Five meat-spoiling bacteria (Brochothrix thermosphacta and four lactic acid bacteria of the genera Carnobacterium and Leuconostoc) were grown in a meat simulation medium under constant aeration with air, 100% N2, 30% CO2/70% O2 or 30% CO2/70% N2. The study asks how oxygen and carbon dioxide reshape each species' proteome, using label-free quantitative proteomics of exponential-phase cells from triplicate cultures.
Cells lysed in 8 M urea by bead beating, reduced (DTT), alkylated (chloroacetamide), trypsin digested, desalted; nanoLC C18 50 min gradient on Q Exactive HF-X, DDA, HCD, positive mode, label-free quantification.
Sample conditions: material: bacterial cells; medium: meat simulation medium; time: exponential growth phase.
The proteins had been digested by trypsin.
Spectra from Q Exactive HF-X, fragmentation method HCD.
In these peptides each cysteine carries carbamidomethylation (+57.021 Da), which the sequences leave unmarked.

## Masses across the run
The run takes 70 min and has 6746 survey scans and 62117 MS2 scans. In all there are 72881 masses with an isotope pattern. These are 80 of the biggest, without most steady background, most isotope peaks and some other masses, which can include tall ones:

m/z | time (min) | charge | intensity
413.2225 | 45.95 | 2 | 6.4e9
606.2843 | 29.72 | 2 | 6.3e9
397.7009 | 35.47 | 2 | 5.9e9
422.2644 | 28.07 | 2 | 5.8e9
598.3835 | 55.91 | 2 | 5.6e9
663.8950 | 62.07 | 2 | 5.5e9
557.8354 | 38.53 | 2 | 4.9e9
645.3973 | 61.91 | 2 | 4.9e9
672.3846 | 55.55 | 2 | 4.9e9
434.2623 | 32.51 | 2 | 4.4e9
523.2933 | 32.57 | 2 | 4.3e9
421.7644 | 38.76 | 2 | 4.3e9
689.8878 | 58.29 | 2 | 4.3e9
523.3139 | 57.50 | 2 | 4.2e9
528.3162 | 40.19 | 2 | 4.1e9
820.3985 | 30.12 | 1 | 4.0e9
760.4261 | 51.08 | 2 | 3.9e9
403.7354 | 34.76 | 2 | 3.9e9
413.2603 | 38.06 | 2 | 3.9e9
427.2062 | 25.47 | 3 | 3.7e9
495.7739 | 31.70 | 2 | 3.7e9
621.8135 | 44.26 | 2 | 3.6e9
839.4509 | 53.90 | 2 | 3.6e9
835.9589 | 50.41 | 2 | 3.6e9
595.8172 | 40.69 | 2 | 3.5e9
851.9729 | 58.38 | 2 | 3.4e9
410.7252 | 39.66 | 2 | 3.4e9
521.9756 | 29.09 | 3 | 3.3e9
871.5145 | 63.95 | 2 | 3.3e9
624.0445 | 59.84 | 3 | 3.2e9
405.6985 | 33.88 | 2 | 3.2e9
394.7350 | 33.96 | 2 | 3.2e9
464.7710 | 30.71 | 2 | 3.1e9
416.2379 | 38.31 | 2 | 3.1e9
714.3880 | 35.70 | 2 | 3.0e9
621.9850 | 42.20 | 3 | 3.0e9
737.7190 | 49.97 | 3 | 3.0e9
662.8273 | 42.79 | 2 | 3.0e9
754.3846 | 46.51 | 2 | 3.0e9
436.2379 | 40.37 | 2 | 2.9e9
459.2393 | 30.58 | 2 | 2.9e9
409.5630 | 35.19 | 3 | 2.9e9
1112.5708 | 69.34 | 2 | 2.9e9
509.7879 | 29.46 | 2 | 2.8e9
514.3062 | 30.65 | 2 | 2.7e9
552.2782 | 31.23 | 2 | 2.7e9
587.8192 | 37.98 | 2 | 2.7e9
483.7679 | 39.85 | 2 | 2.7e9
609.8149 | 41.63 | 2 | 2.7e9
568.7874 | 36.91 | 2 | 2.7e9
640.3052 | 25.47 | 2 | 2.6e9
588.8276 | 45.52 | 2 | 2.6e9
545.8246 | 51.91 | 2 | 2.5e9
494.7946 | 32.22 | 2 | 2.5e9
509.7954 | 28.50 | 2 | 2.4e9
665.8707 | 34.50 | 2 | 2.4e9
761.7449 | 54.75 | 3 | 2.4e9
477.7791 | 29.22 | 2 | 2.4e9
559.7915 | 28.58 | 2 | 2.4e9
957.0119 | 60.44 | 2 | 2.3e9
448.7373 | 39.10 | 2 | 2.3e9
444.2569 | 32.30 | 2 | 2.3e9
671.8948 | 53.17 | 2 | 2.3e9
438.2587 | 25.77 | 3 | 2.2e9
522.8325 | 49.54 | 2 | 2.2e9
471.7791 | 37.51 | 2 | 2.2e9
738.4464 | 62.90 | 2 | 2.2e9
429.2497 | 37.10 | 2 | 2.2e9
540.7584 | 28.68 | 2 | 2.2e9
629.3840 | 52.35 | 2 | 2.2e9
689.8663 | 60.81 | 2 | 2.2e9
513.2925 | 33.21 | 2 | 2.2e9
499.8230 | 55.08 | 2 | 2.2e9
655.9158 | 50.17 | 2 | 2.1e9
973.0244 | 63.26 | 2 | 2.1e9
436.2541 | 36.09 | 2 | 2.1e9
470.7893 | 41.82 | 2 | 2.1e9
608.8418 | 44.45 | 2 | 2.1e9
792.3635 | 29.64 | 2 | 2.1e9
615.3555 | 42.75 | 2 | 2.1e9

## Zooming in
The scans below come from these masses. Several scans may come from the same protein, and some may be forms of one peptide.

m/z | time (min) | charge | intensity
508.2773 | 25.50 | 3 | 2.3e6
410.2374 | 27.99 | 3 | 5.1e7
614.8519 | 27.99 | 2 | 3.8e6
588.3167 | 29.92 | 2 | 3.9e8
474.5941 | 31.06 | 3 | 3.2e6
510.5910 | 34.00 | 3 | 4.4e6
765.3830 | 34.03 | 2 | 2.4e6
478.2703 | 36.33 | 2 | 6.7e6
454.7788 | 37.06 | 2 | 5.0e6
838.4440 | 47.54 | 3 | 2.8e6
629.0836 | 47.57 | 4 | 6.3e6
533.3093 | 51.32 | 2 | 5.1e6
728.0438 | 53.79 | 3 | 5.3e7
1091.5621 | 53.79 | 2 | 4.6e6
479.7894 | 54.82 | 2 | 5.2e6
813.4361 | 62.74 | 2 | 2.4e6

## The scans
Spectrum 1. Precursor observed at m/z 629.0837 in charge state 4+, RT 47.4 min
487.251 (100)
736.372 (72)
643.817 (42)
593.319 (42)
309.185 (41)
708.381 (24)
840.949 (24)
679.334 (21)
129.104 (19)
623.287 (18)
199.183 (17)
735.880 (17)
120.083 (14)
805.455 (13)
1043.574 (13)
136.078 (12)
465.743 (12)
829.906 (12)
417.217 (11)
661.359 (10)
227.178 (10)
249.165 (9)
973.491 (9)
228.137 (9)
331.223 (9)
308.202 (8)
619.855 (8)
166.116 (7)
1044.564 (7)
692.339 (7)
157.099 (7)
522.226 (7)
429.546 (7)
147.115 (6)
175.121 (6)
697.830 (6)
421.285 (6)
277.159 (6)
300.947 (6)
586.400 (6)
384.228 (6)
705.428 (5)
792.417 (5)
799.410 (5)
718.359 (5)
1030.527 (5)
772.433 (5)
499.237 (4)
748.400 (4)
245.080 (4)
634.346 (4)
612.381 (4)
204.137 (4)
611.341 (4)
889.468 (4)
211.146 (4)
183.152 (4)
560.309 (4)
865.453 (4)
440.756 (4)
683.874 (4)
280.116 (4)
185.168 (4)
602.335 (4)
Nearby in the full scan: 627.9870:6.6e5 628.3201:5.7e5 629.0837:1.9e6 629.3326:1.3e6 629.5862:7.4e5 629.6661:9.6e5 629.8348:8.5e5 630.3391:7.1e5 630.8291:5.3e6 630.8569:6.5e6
Leading candidate: RSYDTLPPLLAPTDPGSATNDRR
Probability correct: 99%
Protein: 2,3-bisphosphoglycerate-dependent phosphoglycerate mutase (gpmA, A0A2R8A334)
Peak identities:
mz,ion
175.121,y1 +R
331.223,y2 +R
166.116,y2^2
973.491,y9
487.251,y9^2
643.817,y12^2 +PTD
429.546,y12^3
679.334,y13^2 +A
735.880,y14^2 +L
792.417,y15^2 +L
840.949,y16^2 +P
889.468,y17^2 +P
593.319,y17^3
623.287,b5
736.372,b6 +L
417.217,b7^2 +P
465.743,b8^2 +P
1043.574,b9 +L
718.359,b6-18
708.381,a6
183.152,LP-28 internal
199.183,LL-28 internal
211.146,LP internal
227.178,LL internal
308.202,LPP internal
421.285,LPPL internal
136.078,immonium Y

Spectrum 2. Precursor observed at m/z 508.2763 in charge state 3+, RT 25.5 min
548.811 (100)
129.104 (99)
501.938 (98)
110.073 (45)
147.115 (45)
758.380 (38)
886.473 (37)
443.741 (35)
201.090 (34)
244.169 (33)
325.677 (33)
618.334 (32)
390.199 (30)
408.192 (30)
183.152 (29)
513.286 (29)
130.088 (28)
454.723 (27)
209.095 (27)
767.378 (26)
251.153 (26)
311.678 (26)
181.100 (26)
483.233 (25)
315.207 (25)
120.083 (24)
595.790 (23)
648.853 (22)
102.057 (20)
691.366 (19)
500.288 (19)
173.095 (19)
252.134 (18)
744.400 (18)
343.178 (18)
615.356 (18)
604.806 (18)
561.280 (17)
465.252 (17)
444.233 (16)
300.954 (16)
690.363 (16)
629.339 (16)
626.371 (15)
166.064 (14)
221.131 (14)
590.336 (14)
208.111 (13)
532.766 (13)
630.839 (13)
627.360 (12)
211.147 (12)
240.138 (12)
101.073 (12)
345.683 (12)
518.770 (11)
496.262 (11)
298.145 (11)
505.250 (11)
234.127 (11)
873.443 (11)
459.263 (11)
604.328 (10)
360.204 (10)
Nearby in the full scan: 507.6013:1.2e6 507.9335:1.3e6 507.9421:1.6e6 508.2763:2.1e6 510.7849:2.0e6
Leading candidate: QPAEPIKEEQQPK via the M+1 peak
Probability correct: 99%
Protein: ATP-dependent RecD2 DNA helicase (recD2, A0AAW8RB25)
Peak identities:
mz,ion
147.115,y1 +K
244.169,y2 +P
500.288,y4 +QQ
629.339,y5 +E
758.380,y6 +E
886.473,y7 +K
443.741,y7^2
548.811,y9^2 +PI
648.853,y11^2 +AE
465.252,y12^3 +P
129.104,y1-18
130.088,y1-17
604.328,y10-18^2
208.111,b2-18
209.095,b2-17
408.192,b4-18
505.250,b5-18
618.334,b6-18
101.073,a1
501.938,parent-18^3
298.145,PAE internal
102.057,immonium E

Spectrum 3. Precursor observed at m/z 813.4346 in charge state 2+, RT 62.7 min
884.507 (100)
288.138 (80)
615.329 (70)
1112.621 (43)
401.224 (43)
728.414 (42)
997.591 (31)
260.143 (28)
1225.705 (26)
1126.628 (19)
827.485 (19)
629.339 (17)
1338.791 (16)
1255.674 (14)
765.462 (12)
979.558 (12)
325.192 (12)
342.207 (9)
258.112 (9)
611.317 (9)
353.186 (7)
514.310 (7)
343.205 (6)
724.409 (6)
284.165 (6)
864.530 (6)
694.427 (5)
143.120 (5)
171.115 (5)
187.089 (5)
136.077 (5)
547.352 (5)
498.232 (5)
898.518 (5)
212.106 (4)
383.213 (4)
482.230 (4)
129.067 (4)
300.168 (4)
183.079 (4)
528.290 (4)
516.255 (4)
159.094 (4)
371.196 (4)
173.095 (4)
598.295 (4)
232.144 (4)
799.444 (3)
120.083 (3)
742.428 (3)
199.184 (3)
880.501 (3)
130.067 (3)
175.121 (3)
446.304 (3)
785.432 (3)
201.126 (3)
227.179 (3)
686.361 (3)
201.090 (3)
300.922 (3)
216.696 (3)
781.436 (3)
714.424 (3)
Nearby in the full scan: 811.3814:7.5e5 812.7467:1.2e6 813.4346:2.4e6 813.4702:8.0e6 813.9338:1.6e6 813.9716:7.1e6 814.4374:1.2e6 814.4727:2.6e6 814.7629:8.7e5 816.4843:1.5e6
Leading candidate: EAGLEFDVAFTSVLK
Probability correct: 90%
Protein: 2,3-bisphosphoglycerate-dependent phosphoglycerate mutase (gpmA, A0A2R8A334)
Peak identities:
mz,ion
446.304,y4
547.352,y5 +T
694.427,y6 +F
765.462,y7 +A
864.530,y8 +V
979.558,y9 +D
1126.628,y10 +F
1255.674,y11 +E
201.090,b2 +EA
258.112,b3 +G
371.196,b4 +L
183.079,b2-18
353.186,b4-18
482.230,b5-18
173.095,a2
343.205,a4
120.083,immonium F
Probable second peptide in the scan: TWLLDIGVLPSAQGR (2+), giving y1 175.121, y2 232.144, b2 288.138, b3 401.224, b4 514.310, y6 615.329, b5 629.339, y7 728.414, b6 742.428, b7 799.444, y8 827.485, y9 884.507, b8 898.518, y10 997.591, y11 1112.621, y12 1225.705, y13 1338.791

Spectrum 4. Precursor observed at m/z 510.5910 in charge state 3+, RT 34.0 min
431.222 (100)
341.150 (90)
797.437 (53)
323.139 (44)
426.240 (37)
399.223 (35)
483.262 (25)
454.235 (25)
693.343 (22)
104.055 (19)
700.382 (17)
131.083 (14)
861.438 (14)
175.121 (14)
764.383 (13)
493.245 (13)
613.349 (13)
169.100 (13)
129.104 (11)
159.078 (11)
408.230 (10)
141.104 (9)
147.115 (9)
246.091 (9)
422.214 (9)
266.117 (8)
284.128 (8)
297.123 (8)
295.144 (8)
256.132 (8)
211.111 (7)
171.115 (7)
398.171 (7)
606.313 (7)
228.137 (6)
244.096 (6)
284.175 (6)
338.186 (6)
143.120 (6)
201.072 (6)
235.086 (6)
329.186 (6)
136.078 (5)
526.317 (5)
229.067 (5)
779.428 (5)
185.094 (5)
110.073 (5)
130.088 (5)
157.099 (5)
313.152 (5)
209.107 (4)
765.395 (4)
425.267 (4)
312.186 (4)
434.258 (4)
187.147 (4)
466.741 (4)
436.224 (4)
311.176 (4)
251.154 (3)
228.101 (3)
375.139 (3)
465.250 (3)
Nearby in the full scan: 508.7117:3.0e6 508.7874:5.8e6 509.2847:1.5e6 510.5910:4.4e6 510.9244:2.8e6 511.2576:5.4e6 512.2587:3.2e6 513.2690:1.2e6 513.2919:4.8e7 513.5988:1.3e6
Leading candidate: MNESTGLPSSTIHR
Probability correct: 99%
Protein: ATP-dependent RecD2 DNA helicase (recD2, A0AAW8RB25)
Peak identities:
mz,ion
175.121,y1 +R
312.186,y2 +H
425.267,y3 +I
526.317,y4 +T
613.349,y5 +S
700.382,y6 +S
797.437,y7 +P
399.223,y7^2
246.091,b2 +MN
375.139,b3 +E
779.428,y7-18
229.067,b2-17
104.055,immonium M
110.073,immonium H

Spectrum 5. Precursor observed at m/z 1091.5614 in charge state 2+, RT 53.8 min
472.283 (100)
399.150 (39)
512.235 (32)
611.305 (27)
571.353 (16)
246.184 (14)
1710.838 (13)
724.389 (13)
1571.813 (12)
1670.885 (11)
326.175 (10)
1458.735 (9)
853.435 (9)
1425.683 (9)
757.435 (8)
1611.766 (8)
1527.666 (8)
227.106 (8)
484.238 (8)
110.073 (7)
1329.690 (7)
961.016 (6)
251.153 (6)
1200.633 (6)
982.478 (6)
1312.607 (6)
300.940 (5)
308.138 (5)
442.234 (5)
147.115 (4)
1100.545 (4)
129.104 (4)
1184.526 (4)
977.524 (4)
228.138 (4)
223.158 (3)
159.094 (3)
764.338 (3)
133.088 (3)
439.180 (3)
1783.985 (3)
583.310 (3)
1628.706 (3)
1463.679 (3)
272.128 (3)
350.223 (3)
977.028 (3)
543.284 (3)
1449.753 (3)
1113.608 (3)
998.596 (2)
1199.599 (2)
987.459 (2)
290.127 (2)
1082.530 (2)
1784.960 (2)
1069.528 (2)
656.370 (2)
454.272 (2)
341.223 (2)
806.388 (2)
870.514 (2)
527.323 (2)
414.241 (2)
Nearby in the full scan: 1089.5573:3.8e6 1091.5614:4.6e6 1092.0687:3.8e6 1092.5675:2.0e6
Leading candidate: TCHIVLEESDQLWVPEVK
Probability correct: 99%
Protein: 2,3-bisphosphoglycerate-dependent phosphoglycerate mutase (gpmA, A0A2R8A334)
Peak identities:
mz,ion
147.115,y1 +K
246.184,y2 +V
472.283,y4 +PE
571.353,y5 +V
757.435,y6 +W
870.514,y7 +L
1113.608,y9 +DQ
1200.633,y10 +S
1329.690,y11 +E
1458.735,y12 +E
1571.813,y13 +L
1670.885,y14 +V
1783.985,y15 +I
961.016,y16^2 +H
399.150,b3 +TCH
512.235,b4 +I
611.305,b5 +V
724.389,b6 +L
853.435,b7 +E
982.478,b8 +E
1312.607,b11 +SDQ
1425.683,b12 +L
1611.766,b13 +W
806.388,b13^2
1710.838,b14 +V
129.104,y1-18
454.272,y4-18
484.238,a4
583.310,a5
223.158,HI-28 internal
227.106,PE internal
251.153,HI internal
326.175,VPE internal
350.223,HIV internal
110.073,immonium H
159.094,immonium W

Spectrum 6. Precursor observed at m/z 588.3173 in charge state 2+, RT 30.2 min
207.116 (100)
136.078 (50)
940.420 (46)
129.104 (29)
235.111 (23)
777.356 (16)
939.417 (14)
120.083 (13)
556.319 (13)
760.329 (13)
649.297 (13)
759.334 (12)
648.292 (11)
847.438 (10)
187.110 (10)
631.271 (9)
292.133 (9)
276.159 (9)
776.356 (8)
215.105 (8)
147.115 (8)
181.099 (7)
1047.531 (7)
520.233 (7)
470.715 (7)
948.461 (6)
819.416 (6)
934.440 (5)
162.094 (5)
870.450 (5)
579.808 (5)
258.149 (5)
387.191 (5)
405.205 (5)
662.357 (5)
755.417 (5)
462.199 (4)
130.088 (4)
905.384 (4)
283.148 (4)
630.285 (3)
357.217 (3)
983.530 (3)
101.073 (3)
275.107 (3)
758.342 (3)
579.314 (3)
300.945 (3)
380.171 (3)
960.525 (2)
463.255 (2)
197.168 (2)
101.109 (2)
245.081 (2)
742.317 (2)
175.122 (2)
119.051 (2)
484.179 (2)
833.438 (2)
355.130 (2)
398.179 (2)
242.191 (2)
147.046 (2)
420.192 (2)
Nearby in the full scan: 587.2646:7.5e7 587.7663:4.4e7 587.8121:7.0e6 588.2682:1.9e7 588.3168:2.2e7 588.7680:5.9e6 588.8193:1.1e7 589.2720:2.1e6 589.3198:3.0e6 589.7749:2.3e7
Leading candidate: KVDSLEVEEK
Probability correct: 90%
Protein: ATP-dependent RecD2 DNA helicase (recD2, A0AAW8RB25)
Peak identities:
mz,ion
147.115,y1 +K
276.159,y2 +E
405.205,y3 +E
833.438,y7
948.461,y8 +D
1047.531,y9 +V
129.104,y1-18
130.088,y1-17
258.149,y2-18
387.191,y3-18
101.109,a1
579.314,parent-18^2
579.808,parent-17^2
Probable second peptide in the scan: SFYQQDEEK (2+), giving b2 235.111, b3 398.179, y4 520.233, y5 648.292, y6 776.356, y7 939.417

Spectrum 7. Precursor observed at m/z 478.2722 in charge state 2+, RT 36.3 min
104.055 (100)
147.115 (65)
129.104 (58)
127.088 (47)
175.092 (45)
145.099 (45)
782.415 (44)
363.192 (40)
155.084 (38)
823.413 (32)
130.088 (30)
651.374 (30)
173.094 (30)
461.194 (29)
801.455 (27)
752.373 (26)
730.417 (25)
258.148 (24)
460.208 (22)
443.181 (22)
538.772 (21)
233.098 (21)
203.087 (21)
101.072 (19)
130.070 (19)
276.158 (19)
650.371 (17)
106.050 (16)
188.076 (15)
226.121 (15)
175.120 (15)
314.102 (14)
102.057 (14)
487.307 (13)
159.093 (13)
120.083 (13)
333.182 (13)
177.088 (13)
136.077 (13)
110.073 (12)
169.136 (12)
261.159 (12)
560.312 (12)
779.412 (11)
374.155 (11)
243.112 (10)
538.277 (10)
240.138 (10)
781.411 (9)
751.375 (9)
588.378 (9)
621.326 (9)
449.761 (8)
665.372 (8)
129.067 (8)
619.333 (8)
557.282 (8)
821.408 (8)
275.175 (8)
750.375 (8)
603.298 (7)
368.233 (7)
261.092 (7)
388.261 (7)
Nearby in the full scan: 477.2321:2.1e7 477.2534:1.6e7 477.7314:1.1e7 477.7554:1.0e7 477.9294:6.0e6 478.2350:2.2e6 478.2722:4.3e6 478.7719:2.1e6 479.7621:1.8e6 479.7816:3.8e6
Leading candidate: GPAGIDALNK
Probability correct: 99%
Protein: ATP-dependent RecD2 DNA helicase (recD2, A0AAW8RB25)
Peak identities:
mz,ion
147.115,y1 +K
261.159,y2 +N
560.312,y5 +DAL
730.417,y7 +GI
801.455,y8 +A
449.761,y9^2 +P
155.084,b2 +GP
226.121,b3 +A
129.104,y1-18
130.088,y1-17
127.088,a2

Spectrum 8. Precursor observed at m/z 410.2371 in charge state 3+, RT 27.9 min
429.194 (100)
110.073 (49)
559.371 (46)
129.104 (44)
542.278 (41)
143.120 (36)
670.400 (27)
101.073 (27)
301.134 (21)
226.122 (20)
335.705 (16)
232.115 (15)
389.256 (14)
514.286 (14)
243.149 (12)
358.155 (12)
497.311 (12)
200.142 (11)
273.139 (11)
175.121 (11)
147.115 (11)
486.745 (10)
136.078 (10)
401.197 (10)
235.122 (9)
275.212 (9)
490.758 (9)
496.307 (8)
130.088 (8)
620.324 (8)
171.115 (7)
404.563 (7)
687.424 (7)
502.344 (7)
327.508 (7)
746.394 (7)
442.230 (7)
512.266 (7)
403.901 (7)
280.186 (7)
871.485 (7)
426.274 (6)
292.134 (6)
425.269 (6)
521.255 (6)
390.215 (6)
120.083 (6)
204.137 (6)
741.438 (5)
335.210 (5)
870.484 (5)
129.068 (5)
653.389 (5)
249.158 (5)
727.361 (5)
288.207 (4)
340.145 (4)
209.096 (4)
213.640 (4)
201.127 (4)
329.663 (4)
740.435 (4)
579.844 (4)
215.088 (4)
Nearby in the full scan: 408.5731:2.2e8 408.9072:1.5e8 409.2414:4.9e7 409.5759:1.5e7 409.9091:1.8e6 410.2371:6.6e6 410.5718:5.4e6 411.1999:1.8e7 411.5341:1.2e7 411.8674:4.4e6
Leading candidate: HYGALQGLNKK
Probability correct: 99%
Protein: 2,3-bisphosphoglycerate-dependent phosphoglycerate mutase (gpmA, A0A2R8A334)
Peak identities:
mz,ion
147.115,y1 +K
275.212,y2 +K
389.256,y3 +N
502.344,y4 +L
280.186,y5^2 +G
687.424,y6 +Q
301.134,b2 +HY
358.155,b3 +G
429.194,b4 +A
542.278,b5 +L
727.361,b7 +QG
129.104,y1-18
130.088,y1-17
670.400,y6-17
335.705,y6-17^2
340.145,b3-18
273.139,a2
401.197,a4
514.286,a5
404.563,parent-17^3
129.068,GA internal
143.120,GL-28 internal
171.115,GL internal
243.149,NK internal
292.134,YGA internal
101.073,immonium Q
110.073,immonium H
136.078,immonium Y

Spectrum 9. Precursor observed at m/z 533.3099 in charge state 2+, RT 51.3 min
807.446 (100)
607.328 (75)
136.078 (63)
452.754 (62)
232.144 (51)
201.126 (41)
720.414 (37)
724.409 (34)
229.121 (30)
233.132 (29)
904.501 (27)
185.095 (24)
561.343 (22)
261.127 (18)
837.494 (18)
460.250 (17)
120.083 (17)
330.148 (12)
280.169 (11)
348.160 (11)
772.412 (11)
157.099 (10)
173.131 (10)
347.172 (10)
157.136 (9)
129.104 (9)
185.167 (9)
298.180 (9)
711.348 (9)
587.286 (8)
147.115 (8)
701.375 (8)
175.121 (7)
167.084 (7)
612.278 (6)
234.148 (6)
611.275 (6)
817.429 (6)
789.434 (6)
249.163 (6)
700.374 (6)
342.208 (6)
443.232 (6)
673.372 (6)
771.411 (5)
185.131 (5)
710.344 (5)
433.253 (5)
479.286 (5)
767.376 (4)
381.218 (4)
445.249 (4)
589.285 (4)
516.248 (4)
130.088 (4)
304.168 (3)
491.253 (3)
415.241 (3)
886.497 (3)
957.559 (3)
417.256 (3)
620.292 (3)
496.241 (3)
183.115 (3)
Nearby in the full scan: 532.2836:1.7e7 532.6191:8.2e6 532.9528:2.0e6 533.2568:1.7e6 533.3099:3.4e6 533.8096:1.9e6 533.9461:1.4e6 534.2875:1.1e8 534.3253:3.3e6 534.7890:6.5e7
Leading candidate: DLLYTAITR
Probability correct: 65%
Next best: DILYTVVSR (prob. 30%)
Protein: ATP-dependent RecD2 DNA helicase (recD2, A0AAW8RB25), if the peptide is right
Peak identities for the leading candidate:
mz,ion
175.121,y1 +R
561.343,y5
724.409,y6 +Y
837.494,y7 +L
229.121,b2 +DL
342.208,b3 +L
201.126,a2
136.078,immonium Y
Probable second peptide in the scan: TREEALALVDDFSK (3+), giving y1 147.115, y2 234.148, y3 381.218, b4 516.248, b5 587.286, y5 611.275, b6 700.374, y6 710.344, b7 771.411

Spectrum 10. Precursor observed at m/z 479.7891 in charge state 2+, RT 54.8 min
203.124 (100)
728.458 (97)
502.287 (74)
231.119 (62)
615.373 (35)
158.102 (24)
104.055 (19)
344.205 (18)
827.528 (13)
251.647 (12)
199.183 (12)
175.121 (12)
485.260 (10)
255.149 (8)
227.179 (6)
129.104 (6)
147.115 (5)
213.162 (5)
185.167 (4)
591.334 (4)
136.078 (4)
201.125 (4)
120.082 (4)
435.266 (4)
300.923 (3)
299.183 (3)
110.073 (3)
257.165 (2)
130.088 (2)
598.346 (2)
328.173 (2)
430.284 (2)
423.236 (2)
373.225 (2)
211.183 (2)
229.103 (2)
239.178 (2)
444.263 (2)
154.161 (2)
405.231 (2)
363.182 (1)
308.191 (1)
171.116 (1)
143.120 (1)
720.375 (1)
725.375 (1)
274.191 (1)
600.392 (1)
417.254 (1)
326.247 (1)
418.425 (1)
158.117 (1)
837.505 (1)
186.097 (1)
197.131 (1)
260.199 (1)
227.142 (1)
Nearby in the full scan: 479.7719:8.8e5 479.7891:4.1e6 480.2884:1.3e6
Leading candidate: MVILPMVR
Probability correct: 99%
Protein: ATP-dependent RecD2 DNA helicase (recD2, A0AAW8RB25)
Peak identities:
mz,ion
175.121,y1 +R
274.191,y2 +V
405.231,y3 +M
502.287,y4 +P
251.647,y4^2
615.373,y5 +L
308.191,y5^2
728.458,y6 +I
827.528,y7 +V
231.119,b2 +MV
344.205,b3 +I
257.165,y2-17
485.260,y4-17
598.346,y5-17
203.124,a2
185.167,VI-28 internal
199.183,IL-28 internal
213.162,VI internal
227.179,IL internal
229.103,PM internal
326.247,VIL internal
328.173,PMV internal
104.055,immonium M

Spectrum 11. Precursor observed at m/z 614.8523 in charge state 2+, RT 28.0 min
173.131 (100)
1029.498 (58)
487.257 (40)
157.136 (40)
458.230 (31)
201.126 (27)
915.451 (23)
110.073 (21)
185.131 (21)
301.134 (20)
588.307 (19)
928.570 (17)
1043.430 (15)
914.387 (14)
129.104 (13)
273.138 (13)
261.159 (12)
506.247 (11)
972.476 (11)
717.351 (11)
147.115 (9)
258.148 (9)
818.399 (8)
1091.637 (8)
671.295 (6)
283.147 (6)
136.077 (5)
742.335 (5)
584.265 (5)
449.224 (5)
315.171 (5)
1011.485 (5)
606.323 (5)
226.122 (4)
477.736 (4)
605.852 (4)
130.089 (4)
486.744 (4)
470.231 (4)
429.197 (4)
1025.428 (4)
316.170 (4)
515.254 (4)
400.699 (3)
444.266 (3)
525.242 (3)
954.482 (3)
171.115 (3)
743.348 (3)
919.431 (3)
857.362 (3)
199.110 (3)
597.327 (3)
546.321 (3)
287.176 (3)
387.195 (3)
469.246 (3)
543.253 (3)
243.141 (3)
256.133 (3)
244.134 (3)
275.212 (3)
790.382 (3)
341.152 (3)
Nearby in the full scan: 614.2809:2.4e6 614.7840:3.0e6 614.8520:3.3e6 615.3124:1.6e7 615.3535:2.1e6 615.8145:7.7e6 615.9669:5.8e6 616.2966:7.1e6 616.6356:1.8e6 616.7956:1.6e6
The same neutral mass as scan 8, in a different charge state and at about the same time. The peaks in common include that scan's b2, b4, y1 and y2.
Leading candidate: HYGALQGLNKK
Probability correct: 90%
Protein: 2,3-bisphosphoglycerate-dependent phosphoglycerate mutase (gpmA, A0A2R8A334)
Peak identities:
mz,ion
147.115,y1 +K
275.212,y2 +K
928.570,y9
1091.637,y10 +Y
546.321,y10^2
301.134,b2 +HY
429.197,b4 +GA
129.104,y1-18
130.089,y1-17
273.138,a2
605.852,parent-18^2
110.073,immonium H
136.077,immonium Y

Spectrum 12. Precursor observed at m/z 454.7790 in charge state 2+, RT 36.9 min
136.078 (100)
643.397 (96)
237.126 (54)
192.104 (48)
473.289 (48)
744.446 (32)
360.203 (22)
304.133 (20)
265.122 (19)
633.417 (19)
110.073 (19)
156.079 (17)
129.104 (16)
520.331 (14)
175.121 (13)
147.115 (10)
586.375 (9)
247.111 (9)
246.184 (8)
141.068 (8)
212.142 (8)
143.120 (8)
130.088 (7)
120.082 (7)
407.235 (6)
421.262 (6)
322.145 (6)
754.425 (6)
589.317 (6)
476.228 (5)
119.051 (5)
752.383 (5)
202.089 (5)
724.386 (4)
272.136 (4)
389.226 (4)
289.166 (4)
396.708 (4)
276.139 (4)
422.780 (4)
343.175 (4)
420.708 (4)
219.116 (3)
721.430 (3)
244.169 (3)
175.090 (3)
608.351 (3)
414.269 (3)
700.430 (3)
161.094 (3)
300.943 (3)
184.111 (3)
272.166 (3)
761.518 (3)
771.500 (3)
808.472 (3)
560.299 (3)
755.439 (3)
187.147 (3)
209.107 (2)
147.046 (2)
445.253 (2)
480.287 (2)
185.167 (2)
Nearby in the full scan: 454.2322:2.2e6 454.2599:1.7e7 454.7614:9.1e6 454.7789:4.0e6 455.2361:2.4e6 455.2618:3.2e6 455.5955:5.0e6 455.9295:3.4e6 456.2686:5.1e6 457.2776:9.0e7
Leading candidate: M[Oxidation]KLVFVR
Probability correct: 90%
Protein: 2,3-bisphosphoglycerate-dependent phosphoglycerate mutase (gpmA, A0A2R8A334)
Peak identities:
mz,ion
175.121,y1 +R
421.262,y3 +FV
520.331,y4 +V
633.417,y5 +L
761.518,y6 +K
276.139,b2 +M[Oxidation]K
389.226,b3 +L
212.142,b2-64
422.780,parent-64^2
120.082,immonium F
Probable second peptide in the scan: YTGILANR (2+), giving b2 265.122, y2 289.166, b3 322.145, y3 360.203, y4 473.289, y5 586.375, y6 643.397, y7 744.446

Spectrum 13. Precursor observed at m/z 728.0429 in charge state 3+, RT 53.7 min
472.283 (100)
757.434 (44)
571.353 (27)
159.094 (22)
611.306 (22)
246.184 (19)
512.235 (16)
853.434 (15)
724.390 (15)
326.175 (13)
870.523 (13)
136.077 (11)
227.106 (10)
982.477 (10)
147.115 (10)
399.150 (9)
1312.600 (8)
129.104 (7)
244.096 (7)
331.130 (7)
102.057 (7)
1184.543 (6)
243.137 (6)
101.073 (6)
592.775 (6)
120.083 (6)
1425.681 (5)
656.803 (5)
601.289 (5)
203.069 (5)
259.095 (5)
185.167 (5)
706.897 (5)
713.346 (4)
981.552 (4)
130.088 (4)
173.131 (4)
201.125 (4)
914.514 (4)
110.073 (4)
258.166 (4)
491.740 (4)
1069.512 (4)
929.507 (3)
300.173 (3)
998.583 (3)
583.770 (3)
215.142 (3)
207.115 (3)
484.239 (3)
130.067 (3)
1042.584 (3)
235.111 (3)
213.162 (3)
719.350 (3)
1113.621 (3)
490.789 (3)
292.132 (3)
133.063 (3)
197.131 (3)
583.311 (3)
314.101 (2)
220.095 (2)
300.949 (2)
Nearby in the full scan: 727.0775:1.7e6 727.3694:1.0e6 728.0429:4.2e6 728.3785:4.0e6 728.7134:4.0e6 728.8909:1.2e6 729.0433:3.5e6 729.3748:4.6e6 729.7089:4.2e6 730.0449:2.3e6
The same neutral mass as scan 5, at another charge and at about the same time. The peaks in common include scan 5's b11, b12, y1, y2, y4, y5, y6 and y7.
Leading candidate: TCHIVLEESDQLWVPEVK
Probability correct: 99%
Protein: 2,3-bisphosphoglycerate-dependent phosphoglycerate mutase (gpmA, A0A2R8A334)
Peak identities:
mz,ion
147.115,y1 +K
246.184,y2 +V
472.283,y4 +PE
571.353,y5 +V
757.434,y6 +W
870.523,y7 +L
998.583,y8 +Q
399.150,b3 +TCH
512.235,b4 +I
611.306,b5 +V
724.390,b6 +L
853.434,b7 +E
982.477,b8 +E
491.740,b8^2
1069.512,b9 +S
1184.543,b10 +D
592.775,b10^2
1312.600,b11 +Q
656.803,b11^2
1425.681,b12 +L
713.346,b12^2
129.104,y1-18
130.088,y1-17
981.552,y8-17
490.789,y8-18^2
583.770,b10-18^2
484.239,a4
583.311,a5
185.167,IV-28 internal
197.131,VP internal
203.069,SD internal
213.162,IV internal
215.142,LE-28 internal
227.106,PE internal
243.137,LE internal
244.096,DQ internal
259.095,EE internal
300.173,LW internal
326.175,VPE internal
331.130,SDQ internal
101.073,immonium Q
102.057,immonium E
110.073,immonium H
159.094,immonium W

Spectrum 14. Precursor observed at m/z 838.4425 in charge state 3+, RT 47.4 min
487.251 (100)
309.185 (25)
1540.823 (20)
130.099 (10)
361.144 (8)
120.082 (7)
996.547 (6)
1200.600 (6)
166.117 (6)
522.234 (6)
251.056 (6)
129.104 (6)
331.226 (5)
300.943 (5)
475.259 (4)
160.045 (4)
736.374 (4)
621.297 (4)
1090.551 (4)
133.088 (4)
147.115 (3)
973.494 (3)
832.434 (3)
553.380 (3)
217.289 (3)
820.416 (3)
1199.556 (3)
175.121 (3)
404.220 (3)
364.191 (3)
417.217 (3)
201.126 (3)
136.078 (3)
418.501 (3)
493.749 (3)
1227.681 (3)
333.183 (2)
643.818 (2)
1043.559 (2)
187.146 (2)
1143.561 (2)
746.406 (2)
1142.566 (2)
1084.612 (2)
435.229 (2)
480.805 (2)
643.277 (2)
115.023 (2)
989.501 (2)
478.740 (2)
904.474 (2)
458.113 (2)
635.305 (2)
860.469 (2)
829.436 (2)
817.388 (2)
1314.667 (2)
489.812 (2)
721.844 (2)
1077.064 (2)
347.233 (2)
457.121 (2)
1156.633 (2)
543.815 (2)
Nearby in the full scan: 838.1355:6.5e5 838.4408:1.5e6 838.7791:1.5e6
The same neutral mass as scan 1, in a different charge state and at about the same time. Recurring here: scan 1's b7^2, b9, y1, y2, y2^2, y9, y9^2 and y12^2.
Leading candidate: RSYDTLPPLLAPTDPGSATNDRR
Probability correct: 90%
Protein: 2,3-bisphosphoglycerate-dependent phosphoglycerate mutase (gpmA, A0A2R8A334)
Peak identities:
mz,ion
175.121,y1 +R
331.226,y2 +R
166.117,y2^2
973.494,y9
487.251,y9^2
643.818,y12^2 +PTD
996.547,y19^2
522.234,b4
736.374,b6 +TL
417.217,b7^2 +P
1043.559,b9 +PL
1227.681,b11 +LA
1540.823,b14 +PTD
478.740,y9-17^2
635.305,y12-17^2
832.434,parent-18^3
136.078,immonium Y

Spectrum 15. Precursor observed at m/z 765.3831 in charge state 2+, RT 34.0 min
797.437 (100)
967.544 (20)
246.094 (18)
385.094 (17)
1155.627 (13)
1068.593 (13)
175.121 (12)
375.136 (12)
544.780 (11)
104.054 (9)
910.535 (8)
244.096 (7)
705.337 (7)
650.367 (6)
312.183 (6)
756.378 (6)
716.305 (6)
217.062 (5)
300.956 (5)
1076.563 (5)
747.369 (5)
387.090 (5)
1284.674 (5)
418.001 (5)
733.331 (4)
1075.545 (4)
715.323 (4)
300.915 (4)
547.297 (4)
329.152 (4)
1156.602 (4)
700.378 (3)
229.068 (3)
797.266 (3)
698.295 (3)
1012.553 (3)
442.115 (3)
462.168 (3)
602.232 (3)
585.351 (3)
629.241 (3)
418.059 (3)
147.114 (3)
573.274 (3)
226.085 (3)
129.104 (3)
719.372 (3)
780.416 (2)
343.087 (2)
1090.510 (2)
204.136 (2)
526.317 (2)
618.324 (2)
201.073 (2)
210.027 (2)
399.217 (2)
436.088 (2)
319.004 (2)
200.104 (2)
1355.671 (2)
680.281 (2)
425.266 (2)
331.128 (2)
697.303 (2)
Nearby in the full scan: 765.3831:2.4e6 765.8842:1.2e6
The same neutral mass as scan 4, at another charge and at about the same time. Recurring here: scan 4's b3, y1, y2, y3, y4, y6, y7 and y7^2.
Leading candidate: MNESTGLPSSTIHR
Probability correct: 99%
Protein: ATP-dependent RecD2 DNA helicase (recD2, A0AAW8RB25)
Peak identities:
mz,ion
175.121,y1 +R
312.183,y2 +H
425.266,y3 +I
526.317,y4 +T
700.378,y6 +SS
797.437,y7 +P
399.217,y7^2
910.535,y8 +L
967.544,y9 +G
1068.593,y10 +T
1155.627,y11 +S
1284.674,y12 +E
246.094,b2 +MN
375.136,b3 +E
462.168,b4 +S
733.331,b7 +TGL
780.416,y7-17
229.068,b2-17
602.232,b6-18
715.323,b7-18
716.305,b7-17
705.337,a7
756.378,parent-18^2
226.085,NE-18 internal
244.096,NE internal
331.128,NES internal
104.054,immonium M

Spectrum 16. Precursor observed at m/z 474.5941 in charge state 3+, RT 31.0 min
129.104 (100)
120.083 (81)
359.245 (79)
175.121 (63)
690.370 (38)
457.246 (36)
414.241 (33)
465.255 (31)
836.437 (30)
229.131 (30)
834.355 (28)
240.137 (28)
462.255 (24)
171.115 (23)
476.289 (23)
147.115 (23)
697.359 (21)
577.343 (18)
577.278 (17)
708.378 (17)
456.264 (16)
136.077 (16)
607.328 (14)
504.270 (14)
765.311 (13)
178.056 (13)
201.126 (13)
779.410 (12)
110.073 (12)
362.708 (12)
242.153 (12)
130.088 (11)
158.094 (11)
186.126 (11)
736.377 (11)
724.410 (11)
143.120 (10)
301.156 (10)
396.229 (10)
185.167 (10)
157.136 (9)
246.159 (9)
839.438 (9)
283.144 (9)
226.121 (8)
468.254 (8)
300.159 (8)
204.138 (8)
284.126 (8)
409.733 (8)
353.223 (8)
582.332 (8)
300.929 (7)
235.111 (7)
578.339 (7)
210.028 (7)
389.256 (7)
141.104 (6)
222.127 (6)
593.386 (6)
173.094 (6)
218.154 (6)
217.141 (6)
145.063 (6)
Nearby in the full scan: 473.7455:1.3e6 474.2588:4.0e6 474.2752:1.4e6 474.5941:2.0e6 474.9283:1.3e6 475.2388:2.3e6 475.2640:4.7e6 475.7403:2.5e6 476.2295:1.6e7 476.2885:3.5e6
Leading candidate: DGKLPADFTSNKK via the M+1 peak
Probability correct: 99%
Protein: ATP-dependent RecD2 DNA helicase (recD2, A0AAW8RB25)
Peak identities:
mz,ion
147.115,y1 +K
389.256,y3 +NK
476.289,y4 +S
577.343,y5 +T
724.410,y6 +F
362.708,y6^2
839.438,y7 +D
504.270,y9^2 +PA
301.156,b3 +DGK
414.241,b4 +L
582.332,b6 +PA
697.359,b7 +D
129.104,y1-18
130.088,y1-17
283.144,b3-18
284.126,b3-17
396.229,b4-18
145.063,a2
468.254,parent-18^3
120.083,immonium F

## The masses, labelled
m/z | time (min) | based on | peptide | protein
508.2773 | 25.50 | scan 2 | QPAEPIKEEQQPK via the M+1 peak | recD2
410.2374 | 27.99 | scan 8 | HYGALQGLNKK | gpmA
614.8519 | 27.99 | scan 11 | HYGALQGLNKK | gpmA
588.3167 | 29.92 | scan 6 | KVDSLEVEEK | recD2
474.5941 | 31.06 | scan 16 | DGKLPADFTSNKK via the M+1 peak | recD2
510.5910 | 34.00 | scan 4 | MNESTGLPSSTIHR | recD2
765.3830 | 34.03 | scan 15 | MNESTGLPSSTIHR | recD2
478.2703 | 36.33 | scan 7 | GPAGIDALNK | recD2
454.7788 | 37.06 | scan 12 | M[Oxidation]KLVFVR | gpmA
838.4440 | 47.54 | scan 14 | RSYDTLPPLLAPTDPGSATNDRR | gpmA
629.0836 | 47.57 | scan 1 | RSYDTLPPLLAPTDPGSATNDRR | gpmA
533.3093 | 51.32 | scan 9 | DLLYTAITR (uncertain) | recD2, if the peptide is right
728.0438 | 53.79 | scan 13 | TCHIVLEESDQLWVPEVK | gpmA
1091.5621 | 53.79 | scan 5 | TCHIVLEESDQLWVPEVK | gpmA
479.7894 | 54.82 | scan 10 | MVILPMVR | recD2
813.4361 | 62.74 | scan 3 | EAGLEFDVAFTSVLK | gpmA

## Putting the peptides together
- Scans 1, 3, 5, 8, 11, 12, 13 and 14: 5 peptides of 2,3-bisphosphoglycerate-dependent phosphoglycerate mutase (gpmA, A0A2R8A334). These scans cover residues 1-7, 44-58, 63-80, 88-98 and 114-136 of its 227 residues.
- Scans 2, 4, 6, 7, 10, 15 and 16: 6 peptides of ATP-dependent RecD2 DNA helicase (recD2, A0AAW8RB25). These scans cover residues 415-428, 531-543, 585-594, 696-703 and 770-792 of its 842 residues. Scan 9 may belong here too.